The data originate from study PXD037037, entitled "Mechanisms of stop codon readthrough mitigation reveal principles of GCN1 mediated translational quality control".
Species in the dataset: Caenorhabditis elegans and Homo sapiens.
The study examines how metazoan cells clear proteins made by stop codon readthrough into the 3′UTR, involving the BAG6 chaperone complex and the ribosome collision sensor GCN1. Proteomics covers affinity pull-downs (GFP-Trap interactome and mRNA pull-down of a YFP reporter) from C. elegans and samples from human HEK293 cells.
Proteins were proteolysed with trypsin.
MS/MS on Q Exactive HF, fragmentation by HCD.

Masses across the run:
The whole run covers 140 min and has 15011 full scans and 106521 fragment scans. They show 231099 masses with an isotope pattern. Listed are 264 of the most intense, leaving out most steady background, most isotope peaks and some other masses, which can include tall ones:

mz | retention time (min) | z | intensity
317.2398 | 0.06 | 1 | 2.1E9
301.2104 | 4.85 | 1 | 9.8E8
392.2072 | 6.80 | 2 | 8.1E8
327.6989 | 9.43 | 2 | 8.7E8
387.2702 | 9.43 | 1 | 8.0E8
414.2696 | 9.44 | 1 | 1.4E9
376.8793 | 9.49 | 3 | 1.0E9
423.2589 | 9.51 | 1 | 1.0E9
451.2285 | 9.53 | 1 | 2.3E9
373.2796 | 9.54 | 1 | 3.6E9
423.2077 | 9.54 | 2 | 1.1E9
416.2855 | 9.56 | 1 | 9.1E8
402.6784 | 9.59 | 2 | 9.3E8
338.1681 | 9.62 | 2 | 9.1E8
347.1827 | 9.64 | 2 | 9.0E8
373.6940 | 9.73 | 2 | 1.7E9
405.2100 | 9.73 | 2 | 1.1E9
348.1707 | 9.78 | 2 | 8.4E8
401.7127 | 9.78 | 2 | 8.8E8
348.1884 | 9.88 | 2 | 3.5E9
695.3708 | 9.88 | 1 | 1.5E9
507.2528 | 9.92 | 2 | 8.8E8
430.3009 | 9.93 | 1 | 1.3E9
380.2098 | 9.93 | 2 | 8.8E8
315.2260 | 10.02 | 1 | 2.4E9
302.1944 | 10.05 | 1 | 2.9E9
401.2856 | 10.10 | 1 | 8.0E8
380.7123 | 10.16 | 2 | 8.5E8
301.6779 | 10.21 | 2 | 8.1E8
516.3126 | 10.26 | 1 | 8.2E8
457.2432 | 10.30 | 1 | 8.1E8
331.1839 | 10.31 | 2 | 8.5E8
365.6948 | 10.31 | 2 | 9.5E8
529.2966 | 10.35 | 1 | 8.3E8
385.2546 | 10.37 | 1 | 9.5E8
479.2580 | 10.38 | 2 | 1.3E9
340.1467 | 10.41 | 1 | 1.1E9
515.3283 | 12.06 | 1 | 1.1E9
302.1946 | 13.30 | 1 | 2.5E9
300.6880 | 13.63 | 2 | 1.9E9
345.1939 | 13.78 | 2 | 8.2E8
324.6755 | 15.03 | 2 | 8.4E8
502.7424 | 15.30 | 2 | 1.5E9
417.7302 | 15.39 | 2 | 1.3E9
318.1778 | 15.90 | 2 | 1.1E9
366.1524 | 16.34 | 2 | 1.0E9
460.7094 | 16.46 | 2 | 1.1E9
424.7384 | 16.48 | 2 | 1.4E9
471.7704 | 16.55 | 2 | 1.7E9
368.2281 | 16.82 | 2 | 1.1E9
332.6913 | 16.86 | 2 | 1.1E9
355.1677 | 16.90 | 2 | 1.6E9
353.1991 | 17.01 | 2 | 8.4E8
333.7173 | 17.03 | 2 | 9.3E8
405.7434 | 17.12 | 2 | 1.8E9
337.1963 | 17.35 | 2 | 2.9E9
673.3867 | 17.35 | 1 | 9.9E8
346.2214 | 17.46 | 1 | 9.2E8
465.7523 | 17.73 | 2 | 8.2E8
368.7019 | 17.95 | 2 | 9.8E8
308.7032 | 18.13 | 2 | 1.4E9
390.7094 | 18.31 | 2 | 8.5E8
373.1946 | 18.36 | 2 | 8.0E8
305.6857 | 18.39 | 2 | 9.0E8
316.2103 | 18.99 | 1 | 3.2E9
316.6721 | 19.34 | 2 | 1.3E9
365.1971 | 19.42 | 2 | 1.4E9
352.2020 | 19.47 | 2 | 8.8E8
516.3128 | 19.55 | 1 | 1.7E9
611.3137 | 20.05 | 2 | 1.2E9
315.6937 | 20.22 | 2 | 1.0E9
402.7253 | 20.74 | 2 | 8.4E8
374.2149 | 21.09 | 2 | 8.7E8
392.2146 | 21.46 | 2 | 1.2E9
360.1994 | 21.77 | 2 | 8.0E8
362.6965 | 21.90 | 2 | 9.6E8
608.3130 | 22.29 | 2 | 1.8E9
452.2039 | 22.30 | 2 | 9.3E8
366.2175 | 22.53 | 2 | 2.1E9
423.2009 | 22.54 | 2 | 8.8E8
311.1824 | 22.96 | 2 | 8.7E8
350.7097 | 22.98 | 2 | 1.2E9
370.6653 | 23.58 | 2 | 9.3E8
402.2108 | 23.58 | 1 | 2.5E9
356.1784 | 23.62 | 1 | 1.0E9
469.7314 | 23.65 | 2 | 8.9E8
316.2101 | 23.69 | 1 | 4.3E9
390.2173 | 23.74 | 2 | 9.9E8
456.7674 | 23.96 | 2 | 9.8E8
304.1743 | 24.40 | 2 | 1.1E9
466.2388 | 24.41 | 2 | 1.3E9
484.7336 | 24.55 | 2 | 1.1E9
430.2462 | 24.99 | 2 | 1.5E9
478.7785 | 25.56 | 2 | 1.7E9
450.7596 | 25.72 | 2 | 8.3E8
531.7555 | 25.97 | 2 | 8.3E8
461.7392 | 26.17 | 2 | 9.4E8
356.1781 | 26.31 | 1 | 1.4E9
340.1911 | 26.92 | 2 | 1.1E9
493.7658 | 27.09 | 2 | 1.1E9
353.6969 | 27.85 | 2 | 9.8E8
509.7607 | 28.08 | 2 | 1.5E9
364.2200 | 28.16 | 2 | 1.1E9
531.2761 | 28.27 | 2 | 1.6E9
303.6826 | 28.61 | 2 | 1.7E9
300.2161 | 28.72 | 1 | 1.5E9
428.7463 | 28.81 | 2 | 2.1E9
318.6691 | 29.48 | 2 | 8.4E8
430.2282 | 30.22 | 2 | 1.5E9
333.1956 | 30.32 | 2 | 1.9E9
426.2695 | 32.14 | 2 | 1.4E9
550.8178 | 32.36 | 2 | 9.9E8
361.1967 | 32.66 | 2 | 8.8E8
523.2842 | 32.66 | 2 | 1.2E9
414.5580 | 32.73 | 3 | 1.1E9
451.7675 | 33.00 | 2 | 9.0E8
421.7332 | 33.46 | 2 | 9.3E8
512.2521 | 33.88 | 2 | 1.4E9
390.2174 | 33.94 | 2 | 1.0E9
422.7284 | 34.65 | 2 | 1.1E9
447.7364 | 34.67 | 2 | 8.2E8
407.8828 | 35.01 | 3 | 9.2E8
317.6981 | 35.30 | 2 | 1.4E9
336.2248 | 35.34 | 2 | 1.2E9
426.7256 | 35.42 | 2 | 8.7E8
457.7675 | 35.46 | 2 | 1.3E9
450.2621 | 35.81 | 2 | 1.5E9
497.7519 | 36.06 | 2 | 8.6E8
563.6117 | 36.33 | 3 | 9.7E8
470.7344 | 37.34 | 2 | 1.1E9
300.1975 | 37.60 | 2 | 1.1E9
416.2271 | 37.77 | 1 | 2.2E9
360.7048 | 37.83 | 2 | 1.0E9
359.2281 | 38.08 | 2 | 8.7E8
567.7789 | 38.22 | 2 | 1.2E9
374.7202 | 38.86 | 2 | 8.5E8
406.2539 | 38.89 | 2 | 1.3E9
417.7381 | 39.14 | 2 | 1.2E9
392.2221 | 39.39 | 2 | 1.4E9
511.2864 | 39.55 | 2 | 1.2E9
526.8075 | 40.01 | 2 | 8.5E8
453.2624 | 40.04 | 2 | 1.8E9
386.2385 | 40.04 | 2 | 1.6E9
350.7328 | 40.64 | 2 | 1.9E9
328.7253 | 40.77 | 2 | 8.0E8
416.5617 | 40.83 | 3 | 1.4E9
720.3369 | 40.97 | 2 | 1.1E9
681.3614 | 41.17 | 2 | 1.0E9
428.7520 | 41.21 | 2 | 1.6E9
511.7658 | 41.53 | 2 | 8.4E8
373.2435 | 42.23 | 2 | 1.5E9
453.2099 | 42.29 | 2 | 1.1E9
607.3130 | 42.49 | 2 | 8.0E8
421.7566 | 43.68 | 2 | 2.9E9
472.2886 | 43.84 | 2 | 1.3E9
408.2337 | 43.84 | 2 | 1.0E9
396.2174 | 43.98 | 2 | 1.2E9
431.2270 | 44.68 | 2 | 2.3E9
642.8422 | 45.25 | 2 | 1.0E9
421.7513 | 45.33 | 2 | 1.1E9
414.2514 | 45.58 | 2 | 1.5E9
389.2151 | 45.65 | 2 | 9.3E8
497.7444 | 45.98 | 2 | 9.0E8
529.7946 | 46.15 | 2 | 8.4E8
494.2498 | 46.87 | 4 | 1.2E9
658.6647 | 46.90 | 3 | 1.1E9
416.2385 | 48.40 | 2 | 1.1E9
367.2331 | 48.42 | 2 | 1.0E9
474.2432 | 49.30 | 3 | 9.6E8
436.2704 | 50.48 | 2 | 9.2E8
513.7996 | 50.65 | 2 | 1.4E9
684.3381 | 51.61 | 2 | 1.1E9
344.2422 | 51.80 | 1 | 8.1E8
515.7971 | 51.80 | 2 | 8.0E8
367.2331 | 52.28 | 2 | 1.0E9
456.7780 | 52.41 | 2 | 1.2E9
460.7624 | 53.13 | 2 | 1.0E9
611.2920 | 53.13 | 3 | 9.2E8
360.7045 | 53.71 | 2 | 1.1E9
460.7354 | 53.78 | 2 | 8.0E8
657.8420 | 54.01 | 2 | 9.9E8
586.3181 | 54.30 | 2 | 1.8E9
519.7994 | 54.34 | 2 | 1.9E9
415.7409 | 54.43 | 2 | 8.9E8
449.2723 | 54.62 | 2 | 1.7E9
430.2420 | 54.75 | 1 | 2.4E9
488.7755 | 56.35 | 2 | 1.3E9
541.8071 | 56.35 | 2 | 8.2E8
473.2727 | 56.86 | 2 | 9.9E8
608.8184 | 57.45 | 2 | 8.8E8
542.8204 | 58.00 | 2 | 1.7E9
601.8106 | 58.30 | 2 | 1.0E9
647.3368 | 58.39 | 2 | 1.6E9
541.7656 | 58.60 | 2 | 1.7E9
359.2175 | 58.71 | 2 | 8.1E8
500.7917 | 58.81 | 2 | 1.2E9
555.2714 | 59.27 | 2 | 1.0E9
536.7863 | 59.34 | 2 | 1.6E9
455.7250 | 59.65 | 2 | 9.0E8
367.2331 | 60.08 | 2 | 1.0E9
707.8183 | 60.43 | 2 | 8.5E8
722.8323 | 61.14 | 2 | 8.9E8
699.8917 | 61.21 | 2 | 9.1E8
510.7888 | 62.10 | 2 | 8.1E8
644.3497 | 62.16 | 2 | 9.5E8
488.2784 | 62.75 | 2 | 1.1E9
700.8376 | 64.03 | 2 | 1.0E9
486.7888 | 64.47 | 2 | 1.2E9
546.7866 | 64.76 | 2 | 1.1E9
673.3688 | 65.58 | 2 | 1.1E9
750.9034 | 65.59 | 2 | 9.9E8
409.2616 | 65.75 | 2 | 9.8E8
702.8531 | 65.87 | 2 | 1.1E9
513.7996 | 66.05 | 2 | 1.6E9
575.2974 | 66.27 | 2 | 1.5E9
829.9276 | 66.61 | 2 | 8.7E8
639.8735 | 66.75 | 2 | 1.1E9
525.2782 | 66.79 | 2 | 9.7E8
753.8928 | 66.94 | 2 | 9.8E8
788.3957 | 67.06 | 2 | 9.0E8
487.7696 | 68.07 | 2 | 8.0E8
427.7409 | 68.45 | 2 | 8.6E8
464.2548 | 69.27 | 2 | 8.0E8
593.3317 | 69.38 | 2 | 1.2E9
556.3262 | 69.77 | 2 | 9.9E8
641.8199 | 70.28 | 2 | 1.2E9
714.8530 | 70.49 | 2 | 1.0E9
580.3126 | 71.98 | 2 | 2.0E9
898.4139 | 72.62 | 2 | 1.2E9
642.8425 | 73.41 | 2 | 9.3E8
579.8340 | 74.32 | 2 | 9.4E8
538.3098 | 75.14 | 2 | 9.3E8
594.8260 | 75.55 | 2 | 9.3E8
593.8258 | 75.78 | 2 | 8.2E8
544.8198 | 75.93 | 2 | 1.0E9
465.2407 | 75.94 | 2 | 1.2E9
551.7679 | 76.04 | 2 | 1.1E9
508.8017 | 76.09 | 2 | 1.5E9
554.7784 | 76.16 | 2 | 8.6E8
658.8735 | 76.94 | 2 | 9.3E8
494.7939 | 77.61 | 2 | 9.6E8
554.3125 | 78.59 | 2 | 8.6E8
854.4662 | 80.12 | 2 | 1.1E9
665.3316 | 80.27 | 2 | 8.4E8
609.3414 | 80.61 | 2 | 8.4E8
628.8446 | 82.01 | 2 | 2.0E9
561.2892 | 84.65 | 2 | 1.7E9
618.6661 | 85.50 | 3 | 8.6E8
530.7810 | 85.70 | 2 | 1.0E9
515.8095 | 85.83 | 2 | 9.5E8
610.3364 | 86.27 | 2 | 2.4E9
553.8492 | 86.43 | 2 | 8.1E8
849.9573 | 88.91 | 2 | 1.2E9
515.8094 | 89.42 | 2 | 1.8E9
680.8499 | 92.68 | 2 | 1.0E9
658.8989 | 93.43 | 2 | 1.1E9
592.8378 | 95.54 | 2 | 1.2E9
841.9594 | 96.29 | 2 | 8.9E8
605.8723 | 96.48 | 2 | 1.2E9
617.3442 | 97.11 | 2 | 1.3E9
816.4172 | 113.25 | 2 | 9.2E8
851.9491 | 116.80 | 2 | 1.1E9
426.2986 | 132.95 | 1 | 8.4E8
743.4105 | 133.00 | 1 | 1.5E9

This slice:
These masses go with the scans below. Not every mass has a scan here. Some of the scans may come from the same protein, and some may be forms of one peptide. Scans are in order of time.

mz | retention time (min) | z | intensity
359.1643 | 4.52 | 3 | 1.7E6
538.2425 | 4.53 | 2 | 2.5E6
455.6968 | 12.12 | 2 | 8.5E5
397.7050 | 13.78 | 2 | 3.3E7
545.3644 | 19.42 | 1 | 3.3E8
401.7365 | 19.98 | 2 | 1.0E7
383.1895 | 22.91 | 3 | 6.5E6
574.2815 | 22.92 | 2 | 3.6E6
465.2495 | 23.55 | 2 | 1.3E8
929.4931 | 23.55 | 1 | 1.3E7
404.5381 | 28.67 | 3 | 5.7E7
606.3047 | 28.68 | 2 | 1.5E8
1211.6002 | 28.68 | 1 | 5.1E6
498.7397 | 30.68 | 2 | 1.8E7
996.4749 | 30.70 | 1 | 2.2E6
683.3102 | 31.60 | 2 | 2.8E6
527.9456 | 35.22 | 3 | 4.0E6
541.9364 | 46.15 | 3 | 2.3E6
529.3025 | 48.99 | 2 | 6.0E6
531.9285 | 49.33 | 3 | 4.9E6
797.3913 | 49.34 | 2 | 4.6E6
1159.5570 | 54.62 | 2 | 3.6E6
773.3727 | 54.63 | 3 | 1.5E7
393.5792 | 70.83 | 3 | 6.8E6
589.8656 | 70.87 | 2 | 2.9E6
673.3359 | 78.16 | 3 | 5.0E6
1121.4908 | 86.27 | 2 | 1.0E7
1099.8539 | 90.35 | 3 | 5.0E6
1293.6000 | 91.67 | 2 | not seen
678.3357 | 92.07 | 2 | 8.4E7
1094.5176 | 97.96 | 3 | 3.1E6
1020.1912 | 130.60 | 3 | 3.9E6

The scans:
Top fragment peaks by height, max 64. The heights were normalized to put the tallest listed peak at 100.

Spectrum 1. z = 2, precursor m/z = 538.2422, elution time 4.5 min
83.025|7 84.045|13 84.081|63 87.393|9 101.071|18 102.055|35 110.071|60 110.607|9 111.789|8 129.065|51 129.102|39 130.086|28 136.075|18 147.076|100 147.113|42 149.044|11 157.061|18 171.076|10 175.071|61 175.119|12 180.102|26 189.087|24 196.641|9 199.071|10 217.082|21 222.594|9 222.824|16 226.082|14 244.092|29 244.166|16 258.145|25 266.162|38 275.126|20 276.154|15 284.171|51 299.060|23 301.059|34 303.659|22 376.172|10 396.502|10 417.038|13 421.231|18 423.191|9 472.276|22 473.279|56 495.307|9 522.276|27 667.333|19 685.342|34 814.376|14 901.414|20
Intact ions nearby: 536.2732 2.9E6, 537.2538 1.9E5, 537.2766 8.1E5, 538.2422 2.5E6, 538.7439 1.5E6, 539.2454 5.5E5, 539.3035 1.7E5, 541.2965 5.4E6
Peak identities: 147.113 is y1, 284.171 is y2, 421.231 is y3, 522.276 is y4, 685.342 is y5, 814.376 is y6, 901.414 is y7, 175.071 is b2, 129.102 is y1-H2O, 130.086 is y1-NH3, 266.162 is y2-H2O, 667.333 is y5-H2O, 157.061 is b2-H2O, 244.092 is b3-H2O, 147.076 is a2, 189.087 is internal-SE-CO, 199.071 is internal-SE-H2O, 217.082 is internal-SE, 275.126 is internal-HH, 376.172 is internal-THH, 84.045 is imm. E-H2O, 84.081 is imm. K-NH3, 102.055 is imm. E, 110.071 is imm. H, 136.075 is imm. Y
Sequence: SSSEYTHHK
P(correct): 99%
Competing matches: n/a
Protein: Chromodomain-helicase-DNA-binding protein 1 (CHD1, O14646, Homo sapiens)

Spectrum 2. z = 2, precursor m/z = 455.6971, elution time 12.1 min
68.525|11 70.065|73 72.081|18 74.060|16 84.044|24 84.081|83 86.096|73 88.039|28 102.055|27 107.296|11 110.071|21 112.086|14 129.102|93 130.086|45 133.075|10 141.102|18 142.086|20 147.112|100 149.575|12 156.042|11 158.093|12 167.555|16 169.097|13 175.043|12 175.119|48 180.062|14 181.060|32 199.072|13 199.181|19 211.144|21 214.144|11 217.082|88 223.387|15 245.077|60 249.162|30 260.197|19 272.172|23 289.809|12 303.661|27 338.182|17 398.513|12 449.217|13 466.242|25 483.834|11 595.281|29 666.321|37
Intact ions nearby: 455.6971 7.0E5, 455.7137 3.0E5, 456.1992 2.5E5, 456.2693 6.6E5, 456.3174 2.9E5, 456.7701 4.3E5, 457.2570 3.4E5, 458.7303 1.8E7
Peak identities: 175.119 is y1, 338.182 is y2, 466.242 is y3, 595.281 is y4, 666.321 is y5, 245.077 is b2, 158.093 is y1-NH3, 449.217 is y3-NH3, 88.039 is a1, 217.082 is a2, 84.044 is imm. E-H2O, 102.055 is imm. E, 112.086 is imm. R-NH3
Sequence: DEAEQYR
P(correct): 99%
Competing matches: n/a
Protein: Splicing factor 3B subunit 1 (SF3B1, O75533, Homo sapiens)

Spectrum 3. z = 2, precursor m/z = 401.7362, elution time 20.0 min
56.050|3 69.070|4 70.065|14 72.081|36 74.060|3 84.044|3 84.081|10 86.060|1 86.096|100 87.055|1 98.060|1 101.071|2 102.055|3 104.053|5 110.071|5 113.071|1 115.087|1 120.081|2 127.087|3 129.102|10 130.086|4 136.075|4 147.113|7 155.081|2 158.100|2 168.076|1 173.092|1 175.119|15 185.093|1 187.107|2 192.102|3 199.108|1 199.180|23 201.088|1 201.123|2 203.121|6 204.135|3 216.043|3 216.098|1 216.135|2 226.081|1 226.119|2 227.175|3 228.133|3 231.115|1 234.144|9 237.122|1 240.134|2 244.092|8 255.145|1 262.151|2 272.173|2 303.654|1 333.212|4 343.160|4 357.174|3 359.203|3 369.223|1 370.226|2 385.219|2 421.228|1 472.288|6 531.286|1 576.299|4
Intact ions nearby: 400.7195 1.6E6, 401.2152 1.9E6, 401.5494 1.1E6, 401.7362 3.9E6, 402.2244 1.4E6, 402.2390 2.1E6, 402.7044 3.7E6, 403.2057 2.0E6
Peak identities: 147.113 is y1, 234.144 is y2, 333.212 is y3, 576.299 is y5, 227.175 is b2, 129.102 is y1-H2O, 130.086 is y1-NH3, 216.135 is y2-H2O, 199.180 is a2, 187.107 is internal-VS, 216.098 is internal-NE-CO, 226.081 is internal-NE-H2O, 228.133 is internal-IN, 244.092 is internal-NE, 343.160 is internal-NEV, 357.174 is internal-INE, 72.081 is imm. V, 84.044 is imm. E-H2O, 84.081 is imm. K-NH3, 86.096 is imm. L/I, 87.055 is imm. N, 102.055 is imm. E
Sequence: IINEVSK
P(correct): 80%
Competing matches: other (confidence 20%)
Protein: Mesencephalic astrocyte-derived neurotrophic factor (MANF, P55145, Homo sapiens), if the peptide is right

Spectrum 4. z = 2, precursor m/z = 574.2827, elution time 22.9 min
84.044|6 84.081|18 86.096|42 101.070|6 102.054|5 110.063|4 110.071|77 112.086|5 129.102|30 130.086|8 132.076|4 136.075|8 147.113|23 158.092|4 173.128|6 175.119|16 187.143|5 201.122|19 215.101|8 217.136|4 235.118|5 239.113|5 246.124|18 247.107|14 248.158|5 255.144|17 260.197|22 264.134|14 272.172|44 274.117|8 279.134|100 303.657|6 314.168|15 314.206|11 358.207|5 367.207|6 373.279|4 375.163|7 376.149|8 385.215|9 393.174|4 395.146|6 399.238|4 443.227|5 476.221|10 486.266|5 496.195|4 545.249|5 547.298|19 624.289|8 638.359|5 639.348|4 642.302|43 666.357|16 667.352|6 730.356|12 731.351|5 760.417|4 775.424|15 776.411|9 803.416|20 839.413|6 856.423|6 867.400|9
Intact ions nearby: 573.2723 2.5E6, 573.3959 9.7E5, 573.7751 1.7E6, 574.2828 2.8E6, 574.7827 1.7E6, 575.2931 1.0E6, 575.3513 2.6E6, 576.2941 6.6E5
Peak identities: 147.113 is y1, 248.158 is y2, 385.215 is y3, 545.249 is y4, 642.302 is y5, 856.423 is y7, 393.174 is b3, 129.102 is y1-H2O, 130.086 is y1-NH3, 367.207 is y3-H2O, 624.289 is y5-H2O, 839.413 is y7-NH3, 274.117 is b2-H2O, 375.163 is b3-H2O, 376.149 is b3-NH3, 101.070 is a1, 264.134 is a2, 395.146 is internal-PC(cam)H, 496.195 is internal-PC(cam)HT, 84.044 is imm. Q-NH3, 84.081 is imm. K-NH3, 86.096 is imm. L/I, 110.071 is imm. H, 136.075 is imm. Y
Sequence: QYTIPC(cam)HTK
P(correct): 99%
Competing matches: n/a
Protein: Chromodomain-helicase-DNA-binding protein 1 (CHD1, O14646, Homo sapiens)

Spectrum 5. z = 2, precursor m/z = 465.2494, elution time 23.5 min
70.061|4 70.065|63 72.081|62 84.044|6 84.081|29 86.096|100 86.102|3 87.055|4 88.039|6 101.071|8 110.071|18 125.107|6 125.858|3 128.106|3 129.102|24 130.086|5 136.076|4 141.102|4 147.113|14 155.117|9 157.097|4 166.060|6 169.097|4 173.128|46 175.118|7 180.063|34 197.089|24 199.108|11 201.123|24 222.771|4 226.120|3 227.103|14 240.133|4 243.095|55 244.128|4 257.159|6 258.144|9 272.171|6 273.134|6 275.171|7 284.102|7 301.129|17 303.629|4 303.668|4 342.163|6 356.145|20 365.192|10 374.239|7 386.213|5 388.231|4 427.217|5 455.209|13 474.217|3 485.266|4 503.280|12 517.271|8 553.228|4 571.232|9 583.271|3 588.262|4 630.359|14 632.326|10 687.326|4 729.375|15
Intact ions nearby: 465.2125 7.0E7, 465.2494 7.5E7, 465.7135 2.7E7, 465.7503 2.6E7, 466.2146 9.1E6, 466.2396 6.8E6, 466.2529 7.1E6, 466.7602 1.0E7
Peak identities: 147.113 is y1, 275.171 is y2, 374.239 is y3, 503.280 is y4, 632.326 is y5, 729.375 is y6, 365.192 is y6^2, 201.123 is b2, 427.217 is b4, 129.102 is y1-H2O, 130.086 is y1-NH3, 257.159 is y2-H2O, 258.144 is y2-NH3, 485.266 is y4-H2O, 173.128 is a2, 199.108 is internal-PE-CO, 227.103 is internal-PE, 356.145 is internal-PEE, 455.209 is internal-PEEV, 583.271 is internal-PEEVQ, 70.065 is imm. P, 72.081 is imm. V, 84.044 is imm. E-H2O, 84.081 is imm. K-NH3, 86.096 is imm. L/I, 101.071 is imm. Q
Sequence: LSPEEVQK
P(correct): 99%
Competing matches: n/a
Protein: Mitochondrial import inner membrane translocase subunit TIM16 (PAM16, Q9Y3D7, Homo sapiens) (or a close relative)

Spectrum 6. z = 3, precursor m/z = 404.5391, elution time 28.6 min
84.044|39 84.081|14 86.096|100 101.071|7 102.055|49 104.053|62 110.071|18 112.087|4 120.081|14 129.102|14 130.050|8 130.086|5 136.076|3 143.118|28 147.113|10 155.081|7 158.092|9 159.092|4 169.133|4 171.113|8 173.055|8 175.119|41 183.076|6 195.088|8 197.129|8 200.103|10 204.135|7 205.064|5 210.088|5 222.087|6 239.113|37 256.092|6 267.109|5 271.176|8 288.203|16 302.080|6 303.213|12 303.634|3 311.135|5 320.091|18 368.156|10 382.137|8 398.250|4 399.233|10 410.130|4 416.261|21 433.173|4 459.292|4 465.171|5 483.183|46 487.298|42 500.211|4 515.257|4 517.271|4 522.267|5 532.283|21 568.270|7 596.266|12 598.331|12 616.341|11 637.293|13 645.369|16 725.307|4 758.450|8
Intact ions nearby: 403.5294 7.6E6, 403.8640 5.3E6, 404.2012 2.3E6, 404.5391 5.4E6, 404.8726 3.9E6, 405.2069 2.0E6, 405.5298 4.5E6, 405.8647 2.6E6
Peak identities: 175.119 is y1, 288.203 is y2, 416.261 is y3, 487.298 is y4, 616.341 is y5, 239.113 is b2, 368.156 is b3, 483.183 is b4, 596.266 is b5, 725.307 is b6, 158.092 is y1-NH3, 271.176 is y2-NH3, 398.250 is y3-H2O, 399.233 is y3-NH3, 598.331 is y5-H2O, 465.171 is b4-H2O, 568.270 is a5, 200.103 is internal-AQ, 267.109 is internal-HE, 382.137 is internal-HED, 84.044 is imm. E-H2O, 86.096 is imm. L/I, 101.071 is imm. Q, 102.055 is imm. E, 110.071 is imm. H, 112.087 is imm. R-NH3
Sequence: THEDIEAQIR
P(correct): 99%
Competing matches: n/a
Protein: Splicing factor 3B subunit 1 (SF3B1, O75533, Homo sapiens)

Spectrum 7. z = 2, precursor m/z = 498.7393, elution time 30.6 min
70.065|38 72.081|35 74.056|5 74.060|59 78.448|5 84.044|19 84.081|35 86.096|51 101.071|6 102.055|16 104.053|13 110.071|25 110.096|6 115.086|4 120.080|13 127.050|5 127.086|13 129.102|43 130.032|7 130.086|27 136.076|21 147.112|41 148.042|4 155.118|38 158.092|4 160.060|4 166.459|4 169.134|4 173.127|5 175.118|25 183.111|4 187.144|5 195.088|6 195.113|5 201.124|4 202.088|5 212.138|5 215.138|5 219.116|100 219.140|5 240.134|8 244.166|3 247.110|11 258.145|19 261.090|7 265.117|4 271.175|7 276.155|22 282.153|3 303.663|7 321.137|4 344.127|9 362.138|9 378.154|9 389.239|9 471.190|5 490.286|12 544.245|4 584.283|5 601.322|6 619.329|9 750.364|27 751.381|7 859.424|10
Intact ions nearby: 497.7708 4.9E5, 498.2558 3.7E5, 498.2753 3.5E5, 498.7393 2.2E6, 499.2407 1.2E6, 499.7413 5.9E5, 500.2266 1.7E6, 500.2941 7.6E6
Peak identities: 147.112 is y1, 276.155 is y2, 389.239 is y3, 490.286 is y4, 619.329 is y5, 750.364 is y6, 247.110 is b2, 378.154 is b3, 129.102 is y1-H2O, 130.086 is y1-NH3, 258.145 is y2-H2O, 601.322 is y5-H2O, 183.111 is b2-CH4SO, 544.245 is b5-CH4SO, 219.116 is a2, 187.144 is internal-TI-CO, 215.138 is internal-TI, 261.090 is internal-ME, 344.127 is internal-MET-H2O, 362.138 is internal-MET, 72.081 is imm. V, 74.060 is imm. T, 84.044 is imm. E-H2O, 84.081 is imm. K-NH3, 86.096 is imm. L/I, 102.055 is imm. E, 104.053 is imm. M
Sequence: M(ox)VMETIEK
P(correct): 99%
Competing matches: n/a
Protein: Splicing factor 3B subunit 1 (SF3B1, O75533, Homo sapiens)

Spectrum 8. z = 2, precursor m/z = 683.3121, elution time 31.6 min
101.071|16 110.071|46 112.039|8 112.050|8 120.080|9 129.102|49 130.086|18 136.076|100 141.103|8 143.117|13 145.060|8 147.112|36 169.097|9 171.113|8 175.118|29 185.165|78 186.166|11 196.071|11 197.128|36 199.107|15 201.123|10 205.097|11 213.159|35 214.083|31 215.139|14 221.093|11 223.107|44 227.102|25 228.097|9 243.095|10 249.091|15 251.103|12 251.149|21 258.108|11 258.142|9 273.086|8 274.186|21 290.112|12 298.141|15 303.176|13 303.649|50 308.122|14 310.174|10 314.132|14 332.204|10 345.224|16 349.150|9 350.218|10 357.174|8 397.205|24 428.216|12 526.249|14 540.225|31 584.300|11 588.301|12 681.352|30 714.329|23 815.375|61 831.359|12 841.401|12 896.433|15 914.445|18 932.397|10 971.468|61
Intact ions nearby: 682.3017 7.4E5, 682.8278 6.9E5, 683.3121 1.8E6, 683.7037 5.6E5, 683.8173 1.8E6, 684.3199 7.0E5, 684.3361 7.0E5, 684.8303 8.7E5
Peak identities: 147.112 is y1, 310.174 is y2, 397.205 is y3, 526.249 is y4, 714.329 is y6, 815.375 is y7, 914.445 is y8, 971.468 is y9, 145.060 is b2, 129.102 is y1-H2O, 130.086 is y1-NH3, 896.433 is y8-H2O, 214.083 is b3-H2O, 258.142 is internal-GVT, 290.112 is internal-SYG-H2O, 308.122 is internal-SYG, 136.076 is imm. Y
Sequence: GSSYGVTSTESYK
P(correct): 99%
Competing matches: n/a
Protein: RNA-binding protein 10 (RBM10, P98175, Homo sapiens)

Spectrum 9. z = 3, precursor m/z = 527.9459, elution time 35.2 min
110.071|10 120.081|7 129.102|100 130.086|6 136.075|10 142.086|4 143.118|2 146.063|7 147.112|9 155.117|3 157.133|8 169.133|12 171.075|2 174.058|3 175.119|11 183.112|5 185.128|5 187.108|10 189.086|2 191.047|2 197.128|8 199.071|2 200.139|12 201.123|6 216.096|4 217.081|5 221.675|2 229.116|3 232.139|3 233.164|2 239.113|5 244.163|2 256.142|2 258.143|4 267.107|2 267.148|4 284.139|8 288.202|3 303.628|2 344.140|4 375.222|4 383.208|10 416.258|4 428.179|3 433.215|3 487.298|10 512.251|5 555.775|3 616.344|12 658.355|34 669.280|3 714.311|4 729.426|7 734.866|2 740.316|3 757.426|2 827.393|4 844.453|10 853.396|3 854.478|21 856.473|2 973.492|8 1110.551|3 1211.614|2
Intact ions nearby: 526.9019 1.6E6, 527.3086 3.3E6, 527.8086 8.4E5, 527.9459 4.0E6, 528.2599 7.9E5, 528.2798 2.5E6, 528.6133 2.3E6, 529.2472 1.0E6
Against scan 6, the neutral mass is about 370.22 Da heavier. The peaks in common include that scan's y1, y2, y3, y4 and y5. Moved by the same mass: scan 6's b4 to 853.396 (b7 here).
Peak identities: 175.119 is y1, 288.202 is y2, 416.258 is y3, 487.298 is y4, 616.344 is y5, 729.426 is y6, 844.453 is y7, 973.492 is y8, 1110.551 is y9, 555.775 is y9^2, 1211.614 is y10, 734.866 is y12^2, 185.128 is b2, 853.396 is b7, 157.133 is a2, 110.071 is imm. H
Sequence: IAK(cm)THEDIEAQIR
P(correct): 75%
Competing matches: other (confidence 25%)
Protein: Splicing factor 3B subunit 1 (SF3B1, O75533, Homo sapiens), if the peptide is right

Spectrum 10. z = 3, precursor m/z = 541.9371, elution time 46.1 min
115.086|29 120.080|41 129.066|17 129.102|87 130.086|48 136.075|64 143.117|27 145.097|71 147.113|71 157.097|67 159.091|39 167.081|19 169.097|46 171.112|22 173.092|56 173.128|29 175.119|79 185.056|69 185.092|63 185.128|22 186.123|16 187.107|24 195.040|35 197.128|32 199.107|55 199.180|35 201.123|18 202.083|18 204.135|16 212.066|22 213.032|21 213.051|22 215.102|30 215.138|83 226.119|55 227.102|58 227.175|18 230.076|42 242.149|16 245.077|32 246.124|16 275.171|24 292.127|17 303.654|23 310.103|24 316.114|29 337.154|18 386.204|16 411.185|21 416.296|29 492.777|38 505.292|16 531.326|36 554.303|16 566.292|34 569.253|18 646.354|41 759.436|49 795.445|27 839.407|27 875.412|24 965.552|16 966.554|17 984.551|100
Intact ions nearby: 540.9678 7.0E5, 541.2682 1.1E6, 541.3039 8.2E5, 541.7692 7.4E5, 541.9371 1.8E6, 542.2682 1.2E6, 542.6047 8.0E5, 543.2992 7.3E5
Peak identities: 175.119 is y1, 416.296 is y3, 531.326 is y4, 646.354 is y5, 759.436 is y6, 984.551 is y8, 492.777 is y8^2, 230.076 is b2, 212.066 is b2-H2O, 213.051 is b2-NH3, 310.103 is b3-NH3, 202.083 is a2, 411.185 is internal-PSPE, 569.253 is internal-PQLDD
Sequence: DNPSPEPQLDDIKR
P(correct): 99%
Competing matches: n/a
Protein: ELL-associated factor 1 (EAF1, Q96JC9, Homo sapiens)

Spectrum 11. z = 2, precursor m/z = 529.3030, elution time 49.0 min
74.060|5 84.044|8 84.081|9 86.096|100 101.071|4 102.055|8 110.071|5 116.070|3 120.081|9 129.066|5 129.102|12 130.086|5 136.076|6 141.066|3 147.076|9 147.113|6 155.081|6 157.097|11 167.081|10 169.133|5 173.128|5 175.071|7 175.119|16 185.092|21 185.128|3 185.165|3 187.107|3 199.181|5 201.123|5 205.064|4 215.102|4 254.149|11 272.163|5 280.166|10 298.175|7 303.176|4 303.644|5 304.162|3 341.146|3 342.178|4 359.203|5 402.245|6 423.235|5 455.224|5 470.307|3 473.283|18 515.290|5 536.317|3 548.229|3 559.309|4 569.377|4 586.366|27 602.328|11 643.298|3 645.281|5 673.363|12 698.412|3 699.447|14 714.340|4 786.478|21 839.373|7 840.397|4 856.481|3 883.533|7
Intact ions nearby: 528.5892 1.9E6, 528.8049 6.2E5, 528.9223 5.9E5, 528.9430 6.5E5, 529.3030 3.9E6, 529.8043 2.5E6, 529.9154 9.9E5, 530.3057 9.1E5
Peak identities: 175.119 is y1, 303.176 is y2, 402.245 is y3, 473.283 is y4, 586.366 is y5, 699.447 is y6, 786.478 is y7, 883.533 is y8, 175.071 is b2, 341.146 is b4-H2O, 147.076 is a2, 157.097 is internal-SP-CO, 167.081 is internal-SP-H2O, 173.128 is internal-SI-CO, 185.092 is internal-SP, 185.128 is internal-LA, 201.123 is internal-SI, 280.166 is internal-PSI-H2O, 298.175 is internal-PSI, 84.044 is imm. Q-NH3, 86.096 is imm. L/I, 101.071 is imm. Q
Sequence: SSPSILAVQR
P(correct): 99%
Competing matches: n/a
Protein: Chromodomain-helicase-DNA-binding protein 1 (CHD1, O14646, Homo sapiens)

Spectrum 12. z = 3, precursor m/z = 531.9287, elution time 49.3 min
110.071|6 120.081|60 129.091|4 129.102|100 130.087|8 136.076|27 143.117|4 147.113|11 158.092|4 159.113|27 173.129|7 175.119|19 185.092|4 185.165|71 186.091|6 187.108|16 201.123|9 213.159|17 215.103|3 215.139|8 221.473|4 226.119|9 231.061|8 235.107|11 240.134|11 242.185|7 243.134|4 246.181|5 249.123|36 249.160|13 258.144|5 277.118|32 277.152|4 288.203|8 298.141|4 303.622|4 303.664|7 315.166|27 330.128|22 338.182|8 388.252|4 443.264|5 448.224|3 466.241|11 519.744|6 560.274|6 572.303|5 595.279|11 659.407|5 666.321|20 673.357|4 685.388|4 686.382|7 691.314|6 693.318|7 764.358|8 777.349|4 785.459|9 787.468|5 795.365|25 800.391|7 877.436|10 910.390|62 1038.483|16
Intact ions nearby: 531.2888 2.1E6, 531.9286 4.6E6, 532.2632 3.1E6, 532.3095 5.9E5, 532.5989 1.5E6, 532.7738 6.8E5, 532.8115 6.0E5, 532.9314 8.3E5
Compared with scan 2, this peptide measures about 683.38 Da heavier. Recurring here: scan 2's y1, y2, y3, y4 and y5.
Peak identities: 175.119 is y1, 338.182 is y2, 466.241 is y3, 595.279 is y4, 666.321 is y5, 795.365 is y6, 910.390 is y7, 1038.483 is y8, 519.744 is y8^2, 691.314 is y11^2, 213.159 is b2, 158.092 is y1-NH3, 777.349 is y6-H2O, 185.165 is a2, 330.128 is internal-VDD, 136.076 is imm. Y
Sequence: IVDDLKDEAEQYR
P(correct): 99%
Competing matches: n/a
Protein: Splicing factor 3B subunit 1 (SF3B1, O75533, Homo sapiens)

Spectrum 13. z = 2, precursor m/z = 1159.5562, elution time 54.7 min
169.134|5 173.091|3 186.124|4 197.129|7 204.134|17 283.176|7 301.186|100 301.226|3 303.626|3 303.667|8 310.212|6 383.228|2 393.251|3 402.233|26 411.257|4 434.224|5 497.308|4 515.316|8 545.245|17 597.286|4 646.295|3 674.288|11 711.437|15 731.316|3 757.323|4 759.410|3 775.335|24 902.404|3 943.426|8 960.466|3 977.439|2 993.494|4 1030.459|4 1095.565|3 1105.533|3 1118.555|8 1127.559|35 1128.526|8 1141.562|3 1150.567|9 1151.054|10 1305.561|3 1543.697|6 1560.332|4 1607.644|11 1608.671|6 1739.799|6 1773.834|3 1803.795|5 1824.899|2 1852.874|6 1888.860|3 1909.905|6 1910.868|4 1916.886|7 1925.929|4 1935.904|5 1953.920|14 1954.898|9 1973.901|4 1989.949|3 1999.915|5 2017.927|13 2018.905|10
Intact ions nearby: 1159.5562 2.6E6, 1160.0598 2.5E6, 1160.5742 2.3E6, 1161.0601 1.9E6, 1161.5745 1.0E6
Peak identities: 204.134 is y2, 301.186 is y3, 402.233 is y4, 515.316 is y5, 711.437 is y7, 545.245 is b4, 674.288 is b5, 775.335 is b6, 943.426 is b8, 1030.459 is b9, 1305.561 is b11, 1803.795 is b17, 902.404 is b17^2, 1916.886 is b18, 2017.927 is b19, 186.124 is y2-H2O, 283.176 is y3-H2O, 497.308 is y5-H2O, 1824.899 is y19-CH4SO, 757.323 is b6-H2O, 1739.799 is b17-CH4SO, 1852.874 is b18-CH4SO, 1953.920 is b19-CH4SO, 1999.915 is b19-H2O, 646.295 is a5, 1127.559 is parent-CH4SO^2, 1151.054 is parent-NH3^2, 169.134 is internal-PV-CO, 197.129 is internal-PV, 310.212 is internal-PVL, 411.257 is internal-TPVL
Sequence: SRWDETPASQM(ox)GGSTPVLTPGK
P(correct): 99%
Competing matches: n/a
Protein: Splicing factor 3B subunit 1 (SF3B1, O75533, Homo sapiens)

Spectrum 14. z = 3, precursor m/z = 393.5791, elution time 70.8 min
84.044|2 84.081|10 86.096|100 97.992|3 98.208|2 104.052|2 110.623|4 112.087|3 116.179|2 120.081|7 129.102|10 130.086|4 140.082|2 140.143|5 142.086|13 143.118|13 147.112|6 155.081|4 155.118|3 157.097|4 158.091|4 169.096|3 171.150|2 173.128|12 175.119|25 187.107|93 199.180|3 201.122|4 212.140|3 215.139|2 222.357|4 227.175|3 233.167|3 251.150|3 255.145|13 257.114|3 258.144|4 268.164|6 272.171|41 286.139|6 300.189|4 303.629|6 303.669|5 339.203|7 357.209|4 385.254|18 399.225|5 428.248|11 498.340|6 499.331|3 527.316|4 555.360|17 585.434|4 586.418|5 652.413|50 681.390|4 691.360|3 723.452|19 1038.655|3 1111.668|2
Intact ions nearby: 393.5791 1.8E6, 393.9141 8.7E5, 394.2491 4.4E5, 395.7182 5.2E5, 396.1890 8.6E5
Peak identities: 175.119 is y1, 272.171 is y2, 385.254 is y3, 498.340 is y4, 555.360 is y5, 652.413 is y6, 723.452 is y7, 527.316 is b5, 681.390 is b7, 158.091 is y1-NH3, 255.145 is y2-NH3, 201.122 is a2, 300.189 is a3, 155.081 is internal-PG, 169.096 is internal-AP, 199.180 is internal-II-CO, 227.175 is internal-II, 268.164 is internal-PGI, 339.203 is internal-APGI, 428.248 is internal-EVKA, 84.044 is imm. E-H2O, 84.081 is imm. K-NH3, 86.096 is imm. L/I, 112.087 is imm. R-NH3
Sequence: VEVKAPGIIPR
P(correct): 98%
Competing matches: n/a
Protein: ATP synthase subunit alpha, mitochondrial (atp-1, Q9XXK1, Caenorhabditis elegans)

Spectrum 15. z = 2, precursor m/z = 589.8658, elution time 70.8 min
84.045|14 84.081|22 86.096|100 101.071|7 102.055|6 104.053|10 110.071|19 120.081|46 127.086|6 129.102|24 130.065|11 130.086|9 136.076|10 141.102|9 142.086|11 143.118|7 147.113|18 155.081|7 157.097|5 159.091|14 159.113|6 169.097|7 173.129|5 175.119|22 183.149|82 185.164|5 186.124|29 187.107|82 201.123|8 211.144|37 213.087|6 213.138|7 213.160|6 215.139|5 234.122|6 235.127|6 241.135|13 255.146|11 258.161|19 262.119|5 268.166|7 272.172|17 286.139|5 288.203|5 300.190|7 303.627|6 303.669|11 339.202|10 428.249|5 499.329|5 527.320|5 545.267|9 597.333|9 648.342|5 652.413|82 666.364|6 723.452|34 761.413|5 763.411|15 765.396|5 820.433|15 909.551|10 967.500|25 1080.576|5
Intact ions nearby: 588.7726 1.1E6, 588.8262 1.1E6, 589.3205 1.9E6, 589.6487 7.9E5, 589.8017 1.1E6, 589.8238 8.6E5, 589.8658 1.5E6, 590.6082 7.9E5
The same neutral mass as scan 14, in a different charge state and at about the same time. Shared peaks include scan 14's b5, y1, y2, y6 and y7.
Peak identities: 175.119 is y1, 272.172 is y2, 652.413 is y6, 723.452 is y7, 527.320 is b5, 255.146 is y2-NH3, 201.123 is a2, 300.190 is a3, 268.166 is internal-PGI, 339.202 is internal-APGI, 428.249 is internal-EVKA, 84.045 is imm. E-H2O, 84.081 is imm. K-NH3, 86.096 is imm. L/I, 102.055 is imm. E
Sequence: VEVKAPGIIPR
P(correct): 90%
Competing matches: n/a
Protein: ATP synthase subunit alpha, mitochondrial (atp-1, Q9XXK1, Caenorhabditis elegans)

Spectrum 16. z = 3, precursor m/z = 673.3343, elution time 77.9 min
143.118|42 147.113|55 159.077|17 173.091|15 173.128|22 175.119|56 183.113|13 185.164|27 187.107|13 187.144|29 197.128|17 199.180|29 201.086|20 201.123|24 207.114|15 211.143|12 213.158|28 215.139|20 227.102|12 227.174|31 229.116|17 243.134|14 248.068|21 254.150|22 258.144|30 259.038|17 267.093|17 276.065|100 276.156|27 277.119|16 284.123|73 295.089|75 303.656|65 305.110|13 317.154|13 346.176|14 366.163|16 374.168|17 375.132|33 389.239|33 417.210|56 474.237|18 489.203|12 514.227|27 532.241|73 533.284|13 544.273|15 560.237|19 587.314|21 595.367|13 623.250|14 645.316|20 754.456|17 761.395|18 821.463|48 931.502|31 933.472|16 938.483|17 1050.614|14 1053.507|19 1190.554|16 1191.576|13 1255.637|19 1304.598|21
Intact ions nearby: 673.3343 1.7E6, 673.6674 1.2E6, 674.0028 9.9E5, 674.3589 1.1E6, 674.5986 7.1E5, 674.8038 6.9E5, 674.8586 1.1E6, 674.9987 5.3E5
Peak identities: 147.113 is y1, 276.156 is y2, 389.239 is y3, 938.483 is y8, 1053.507 is y9, 1190.554 is y10, 1304.598 is y11, 276.065 is b2, 375.132 is b3, 258.144 is y2-H2O, 474.237 is b8-H2O^2, 532.241 is b9-NH3^2, 248.068 is a2
Sequence: DC(cam)VLIINHDTGEYVLEK
P(correct): 99%
Competing matches: n/a
Protein: ELL-associated factor 1 (EAF1, Q96JC9, Homo sapiens)

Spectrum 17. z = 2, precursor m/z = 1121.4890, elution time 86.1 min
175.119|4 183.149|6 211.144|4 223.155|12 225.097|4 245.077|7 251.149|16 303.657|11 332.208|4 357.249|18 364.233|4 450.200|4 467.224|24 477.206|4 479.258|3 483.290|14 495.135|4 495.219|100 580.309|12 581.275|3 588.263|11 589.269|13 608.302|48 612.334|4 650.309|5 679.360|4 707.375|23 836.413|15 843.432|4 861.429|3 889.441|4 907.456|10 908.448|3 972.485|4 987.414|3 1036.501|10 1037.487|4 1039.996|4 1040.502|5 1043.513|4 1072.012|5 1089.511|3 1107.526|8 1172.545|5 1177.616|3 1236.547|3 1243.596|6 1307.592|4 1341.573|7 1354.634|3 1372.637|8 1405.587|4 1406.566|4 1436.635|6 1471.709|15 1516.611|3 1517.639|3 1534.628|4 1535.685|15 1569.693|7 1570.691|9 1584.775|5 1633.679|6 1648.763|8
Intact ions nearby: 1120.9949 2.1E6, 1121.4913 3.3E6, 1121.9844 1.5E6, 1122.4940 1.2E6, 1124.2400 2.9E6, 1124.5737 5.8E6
Peak identities: nothing assigned
Sequence: not identified

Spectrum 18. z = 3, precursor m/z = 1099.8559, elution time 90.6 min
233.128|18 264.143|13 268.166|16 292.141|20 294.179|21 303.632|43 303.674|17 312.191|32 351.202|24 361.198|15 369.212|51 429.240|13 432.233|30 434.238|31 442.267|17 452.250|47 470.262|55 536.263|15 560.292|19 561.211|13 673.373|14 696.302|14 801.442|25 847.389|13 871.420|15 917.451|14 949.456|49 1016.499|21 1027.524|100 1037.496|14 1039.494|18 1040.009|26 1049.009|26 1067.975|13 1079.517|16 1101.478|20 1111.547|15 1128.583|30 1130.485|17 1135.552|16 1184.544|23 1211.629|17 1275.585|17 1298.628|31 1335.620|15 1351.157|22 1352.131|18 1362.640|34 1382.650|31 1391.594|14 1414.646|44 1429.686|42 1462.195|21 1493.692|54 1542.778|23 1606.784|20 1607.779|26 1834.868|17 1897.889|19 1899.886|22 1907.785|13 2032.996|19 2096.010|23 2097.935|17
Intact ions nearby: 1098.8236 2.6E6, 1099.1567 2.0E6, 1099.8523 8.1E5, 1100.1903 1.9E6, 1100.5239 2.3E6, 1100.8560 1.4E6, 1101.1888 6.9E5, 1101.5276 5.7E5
Peak identities: 361.198 is y2, 432.233 is y3, 560.292 is y4, 673.373 is y5, 801.442 is y6, 1027.524 is y8, 1128.583 is y9, 1362.640 is y11, 1493.692 is y12, 1606.784 is y13, 1897.889 is y16, 949.456 is y16^2, 2096.010 is y18, 1414.646 is y25^2, 312.191 is b3, 369.212 is b4, 470.262 is b5, 1184.544 is b23^2, 1111.547 is y9-NH3, 1429.686 is y12-CH4SO, 1542.778 is y13-CH4SO, 917.451 is y16-CH4SO^2, 1039.494 is y18-H2O^2, 1040.009 is y18-NH3^2, 294.179 is b3-H2O, 351.202 is b4-H2O, 452.250 is b5-H2O, 1382.650 is b14-H2O, 442.267 is a5, 268.166 is internal-PIG, 292.141 is internal-PGH, 536.263 is internal-PGHIM, 561.211 is internal-PAM(ox)NM, 1607.779 is y13 iso1
Sequence: TPIGTPAM(ox)NMATPTPGHIMSM(ox)TPEQLQAWR
P(correct): 50%
Competing matches: TPIGTPAMNM(ox)ATPTPGHIMSM(ox)TPEQLQAWR (confidence 45%)
Protein: Splicing factor 3B subunit 1 (SF3B1, O75533, Homo sapiens)

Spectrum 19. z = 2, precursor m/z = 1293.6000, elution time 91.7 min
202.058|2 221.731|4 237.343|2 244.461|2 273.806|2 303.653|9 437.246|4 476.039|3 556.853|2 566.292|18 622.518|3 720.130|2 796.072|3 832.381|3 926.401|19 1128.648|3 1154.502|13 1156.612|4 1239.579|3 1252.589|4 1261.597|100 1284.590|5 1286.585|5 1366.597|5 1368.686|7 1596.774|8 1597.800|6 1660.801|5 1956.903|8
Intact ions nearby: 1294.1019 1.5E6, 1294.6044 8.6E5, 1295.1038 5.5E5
Peak identities: 437.246 is y3, 566.292 is y4, 926.401 is y7, 1154.502 is y9, 1366.597 is y11, 1660.801 is b16, 1156.612 is b12-CH4SO, 1368.686 is b14-CH4SO, 1956.903 is b19-CH4SO, 1261.597 is parent-CH4SO^2, 1284.590 is parent-H2O^2
Sequence: AAGLATM(ox)ISTMRPDIDNMDEYVR
P(correct): 35%
Competing matches: AAGLATMISTM(ox)RPDIDNMDEYVR (confidence 25%); other (confidence 40%)
Protein: Splicing factor 3B subunit 1 (SF3B1, O75533, Homo sapiens), if the peptide is right

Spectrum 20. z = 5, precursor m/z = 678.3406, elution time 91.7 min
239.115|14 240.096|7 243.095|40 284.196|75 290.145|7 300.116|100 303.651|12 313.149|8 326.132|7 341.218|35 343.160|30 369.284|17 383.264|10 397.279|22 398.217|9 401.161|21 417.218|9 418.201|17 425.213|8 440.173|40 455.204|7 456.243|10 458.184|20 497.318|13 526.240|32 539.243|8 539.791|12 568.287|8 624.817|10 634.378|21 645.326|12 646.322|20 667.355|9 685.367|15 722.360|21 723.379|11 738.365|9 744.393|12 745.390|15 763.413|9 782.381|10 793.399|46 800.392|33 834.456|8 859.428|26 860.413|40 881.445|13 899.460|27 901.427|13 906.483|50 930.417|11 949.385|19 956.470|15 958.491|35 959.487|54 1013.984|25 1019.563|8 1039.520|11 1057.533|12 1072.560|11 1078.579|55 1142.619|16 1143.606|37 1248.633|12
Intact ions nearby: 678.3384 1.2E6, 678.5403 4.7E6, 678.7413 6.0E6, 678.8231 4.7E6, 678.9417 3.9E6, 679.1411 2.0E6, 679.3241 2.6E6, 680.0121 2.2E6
Peak identities: 341.218 is y3, 497.318 is y4, 634.378 is y5, 763.413 is y6, 834.456 is y7, 1078.579 is y9, 539.791 is y9^2, 901.427 is y15^2, 1013.984 is y17^2, 455.204 is b4, 526.240 is b5, 722.360 is b7, 793.399 is b8, 906.483 is b9, 1019.563 is b10, 1248.633 is b12, 624.817 is b12^2, 290.145 is a3, 284.196 is internal-VAL, 313.149 is internal-PQS, 343.160 is internal-LND, 397.279 is internal-VALL, 456.243 is internal-LLND, 738.365 is internal-PFAEHR
Sequence: PGYHAPVALLNDIPQSTEQYDPFAEHRPPK
P(correct): 99%
Competing matches: n/a
Protein: Splicing factor 3B subunit 1 (SF3B1, O75533, Homo sapiens)

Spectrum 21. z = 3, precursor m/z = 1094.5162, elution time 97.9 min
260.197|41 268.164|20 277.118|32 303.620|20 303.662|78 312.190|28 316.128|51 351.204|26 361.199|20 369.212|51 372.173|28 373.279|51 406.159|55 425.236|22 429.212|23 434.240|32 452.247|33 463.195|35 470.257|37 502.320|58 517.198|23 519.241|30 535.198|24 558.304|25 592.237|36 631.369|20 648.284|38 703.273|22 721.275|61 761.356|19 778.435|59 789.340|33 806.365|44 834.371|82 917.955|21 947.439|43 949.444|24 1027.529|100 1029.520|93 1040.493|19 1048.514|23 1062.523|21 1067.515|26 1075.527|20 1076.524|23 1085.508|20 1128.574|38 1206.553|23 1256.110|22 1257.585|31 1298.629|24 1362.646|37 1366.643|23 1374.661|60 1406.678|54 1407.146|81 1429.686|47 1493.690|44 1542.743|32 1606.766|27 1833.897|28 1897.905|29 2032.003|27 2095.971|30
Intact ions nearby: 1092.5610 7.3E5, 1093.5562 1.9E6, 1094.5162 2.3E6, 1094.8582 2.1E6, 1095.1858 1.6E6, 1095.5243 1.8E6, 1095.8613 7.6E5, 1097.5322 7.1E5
Peak identities: 361.199 is y2, 1027.529 is y8, 1128.574 is y9, 1362.646 is y11, 1493.690 is y12, 1606.766 is y13, 1897.905 is y16, 949.444 is y16^2, 2095.971 is y18, 1048.514 is y18^2, 1406.678 is y25^2, 312.190 is b3, 369.212 is b4, 470.257 is b5, 1085.508 is b11, 1257.585 is y10-H2O, 1429.686 is y12-CH4SO, 1833.897 is y16-CH4SO, 2032.003 is y18-CH4SO, 351.204 is b4-H2O, 452.247 is b5-H2O, 1067.515 is b11-H2O, 1366.643 is b14-H2O, 268.164 is internal-PIG
Sequence: TPIGTPAMNMATPTPGHIMSM(ox)TPEQLQAWR
P(correct): 90%
Competing matches: n/a
Protein: Splicing factor 3B subunit 1 (SF3B1, O75533, Homo sapiens)
Another precursor seems to contribute: HPNEIC(cam)VPM(ox)SVEFEELLK, 2+, precursor 1094.02. Ions: 260.197 is y2, 373.279 is y3, 502.320 is y4, 778.435 is y6, 947.439 is b8

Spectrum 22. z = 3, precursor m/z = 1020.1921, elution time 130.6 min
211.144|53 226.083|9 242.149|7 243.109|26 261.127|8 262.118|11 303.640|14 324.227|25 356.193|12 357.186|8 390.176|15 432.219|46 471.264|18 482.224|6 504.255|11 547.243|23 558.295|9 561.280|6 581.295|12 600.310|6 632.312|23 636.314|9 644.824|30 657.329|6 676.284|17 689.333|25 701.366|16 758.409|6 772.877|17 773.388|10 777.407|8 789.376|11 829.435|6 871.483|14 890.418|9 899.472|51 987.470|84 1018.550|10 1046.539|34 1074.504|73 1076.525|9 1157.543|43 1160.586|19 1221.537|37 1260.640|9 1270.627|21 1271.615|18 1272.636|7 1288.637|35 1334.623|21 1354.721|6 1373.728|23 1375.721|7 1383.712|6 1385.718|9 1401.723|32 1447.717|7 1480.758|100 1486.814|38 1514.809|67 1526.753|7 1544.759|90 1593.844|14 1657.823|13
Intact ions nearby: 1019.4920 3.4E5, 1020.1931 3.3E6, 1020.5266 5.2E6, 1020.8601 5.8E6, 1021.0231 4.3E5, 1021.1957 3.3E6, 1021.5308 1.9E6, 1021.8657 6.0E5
Peak identities: 432.219 is y3, 547.243 is y4, 676.284 is y5, 789.376 is y6, 890.418 is y7, 987.470 is y8, 1074.504 is y9, 1221.537 is y10, 1334.623 is y11, 1447.717 is y12, 1544.759 is y13, 772.877 is y13^2, 829.435 is y14^2, 357.186 is b3, 504.255 is b4, 561.280 is b5, 632.312 is b6, 689.333 is b7, 899.472 is b9, 1046.539 is b10, 1160.586 is b11, 1288.637 is b12, 644.824 is b12^2, 1401.723 is b13, 701.366 is b13^2, 1514.809 is b14, 1157.543 is y10-CH4SO, 1480.758 is y13-CH4SO, 1526.753 is y13-H2O, 1270.627 is b12-H2O, 1271.615 is b12-NH3, 636.314 is b12-NH3^2, 1383.712 is b13-H2O, 1593.844 is b15-H2O, 1018.550 is a10, 1260.640 is a12, 1373.728 is a13, 1486.814 is a14, 211.144 is internal-PL, 242.149 is internal-QI, 243.109 is internal-NQ, 261.127 is internal-LM(ox), 262.118 is internal-FN, 324.227 is internal-ILP, 356.193 is internal-NQI, 390.176 is internal-FNQ, 471.264 is internal-PLLM(ox), 558.295 is internal-PLLM(ox)S, 600.310 is internal-PLFNQ
Sequence: AREFGAGPLFNQILPLLM(ox)SPTLEDQER
P(correct): 99%
Competing matches: n/a
Protein: Splicing factor 3B subunit 1 (SF3B1, O75533, Homo sapiens)

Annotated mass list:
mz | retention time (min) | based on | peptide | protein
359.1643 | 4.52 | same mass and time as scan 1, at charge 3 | SSSEYTHHK | CHD1
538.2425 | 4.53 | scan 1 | SSSEYTHHK | CHD1
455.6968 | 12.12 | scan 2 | DEAEQYR | SF3B1
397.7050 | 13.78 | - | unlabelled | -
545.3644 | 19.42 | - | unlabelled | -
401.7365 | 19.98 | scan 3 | IINEVSK (uncertain) | MANF, if the peptide is right
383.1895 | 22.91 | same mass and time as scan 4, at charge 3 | QYTIPC(cam)HTK | CHD1
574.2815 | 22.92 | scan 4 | QYTIPC(cam)HTK | CHD1
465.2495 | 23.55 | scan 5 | LSPEEVQK | PAM16 (or a close relative)
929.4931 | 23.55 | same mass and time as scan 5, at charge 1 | LSPEEVQK | PAM16 (or a close relative)
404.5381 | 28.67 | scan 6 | THEDIEAQIR | SF3B1
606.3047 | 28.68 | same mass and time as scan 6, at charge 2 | THEDIEAQIR | SF3B1
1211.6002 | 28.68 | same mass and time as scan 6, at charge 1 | THEDIEAQIR | SF3B1
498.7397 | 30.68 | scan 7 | M(ox)VMETIEK | SF3B1
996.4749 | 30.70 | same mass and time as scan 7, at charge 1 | M(ox)VMETIEK | SF3B1
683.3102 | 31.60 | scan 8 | GSSYGVTSTESYK | RBM10
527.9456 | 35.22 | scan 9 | IAK(cm)THEDIEAQIR (uncertain) | SF3B1, if the peptide is right
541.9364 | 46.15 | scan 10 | DNPSPEPQLDDIKR | EAF1
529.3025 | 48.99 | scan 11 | SSPSILAVQR | CHD1
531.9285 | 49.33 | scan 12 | IVDDLKDEAEQYR | SF3B1
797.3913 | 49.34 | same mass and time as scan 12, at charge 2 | IVDDLKDEAEQYR | SF3B1
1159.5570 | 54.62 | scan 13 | SRWDETPASQM(ox)GGSTPVLTPGK | SF3B1
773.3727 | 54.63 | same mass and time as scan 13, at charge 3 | SRWDETPASQM(ox)GGSTPVLTPGK | SF3B1
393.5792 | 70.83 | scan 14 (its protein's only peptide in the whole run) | VEVKAPGIIPR | atp-1 (rests on one peptide)
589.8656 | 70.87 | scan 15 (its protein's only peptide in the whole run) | VEVKAPGIIPR | atp-1 (rests on one peptide)
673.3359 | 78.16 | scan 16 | DC(cam)VLIINHDTGEYVLEK | EAF1
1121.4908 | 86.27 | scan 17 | unlabelled | -
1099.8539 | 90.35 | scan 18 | TPIGTPAM(ox)NMATPTPGHIMSM(ox)TPEQLQAWR (site uncertain) | SF3B1
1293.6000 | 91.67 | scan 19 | AAGLATM(ox)ISTMRPDIDNMDEYVR (only a guess) | SF3B1, if the peptide is right
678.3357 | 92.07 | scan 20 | PGYHAPVALLNDIPQSTEQYDPFAEHRPPK | SF3B1
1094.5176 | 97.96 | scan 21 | TPIGTPAMNMATPTPGHIMSM(ox)TPEQLQAWR | SF3B1
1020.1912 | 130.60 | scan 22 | AREFGAGPLFNQILPLLM(ox)SPTLEDQER | SF3B1

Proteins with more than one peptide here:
- Scans 1, 4 and 11: 3 peptides of Chromodomain-helicase-DNA-binding protein 1 (CHD1, O14646, Homo sapiens). These scans cover residues 89-98, 1237-1245 and 1645-1653 of its 1710 residues.
- Scans 2, 6, 7, 12, 13, 18, 20, 21 and 22: 8 peptides of Splicing factor 3B subunit 1 (SF3B1, O75533, Homo sapiens). These scans cover residues 7-16, 82-111, 336-387, 523-549, 853-865 and 867-874 of its 1304 residues. Scans 9 and 19 may belong here too.
- Scans 10 and 16: 2 peptides of ELL-associated factor 1 (EAF1, Q96JC9, Homo sapiens). These scans cover residues 85-101 and 162-175 of its 268 residues.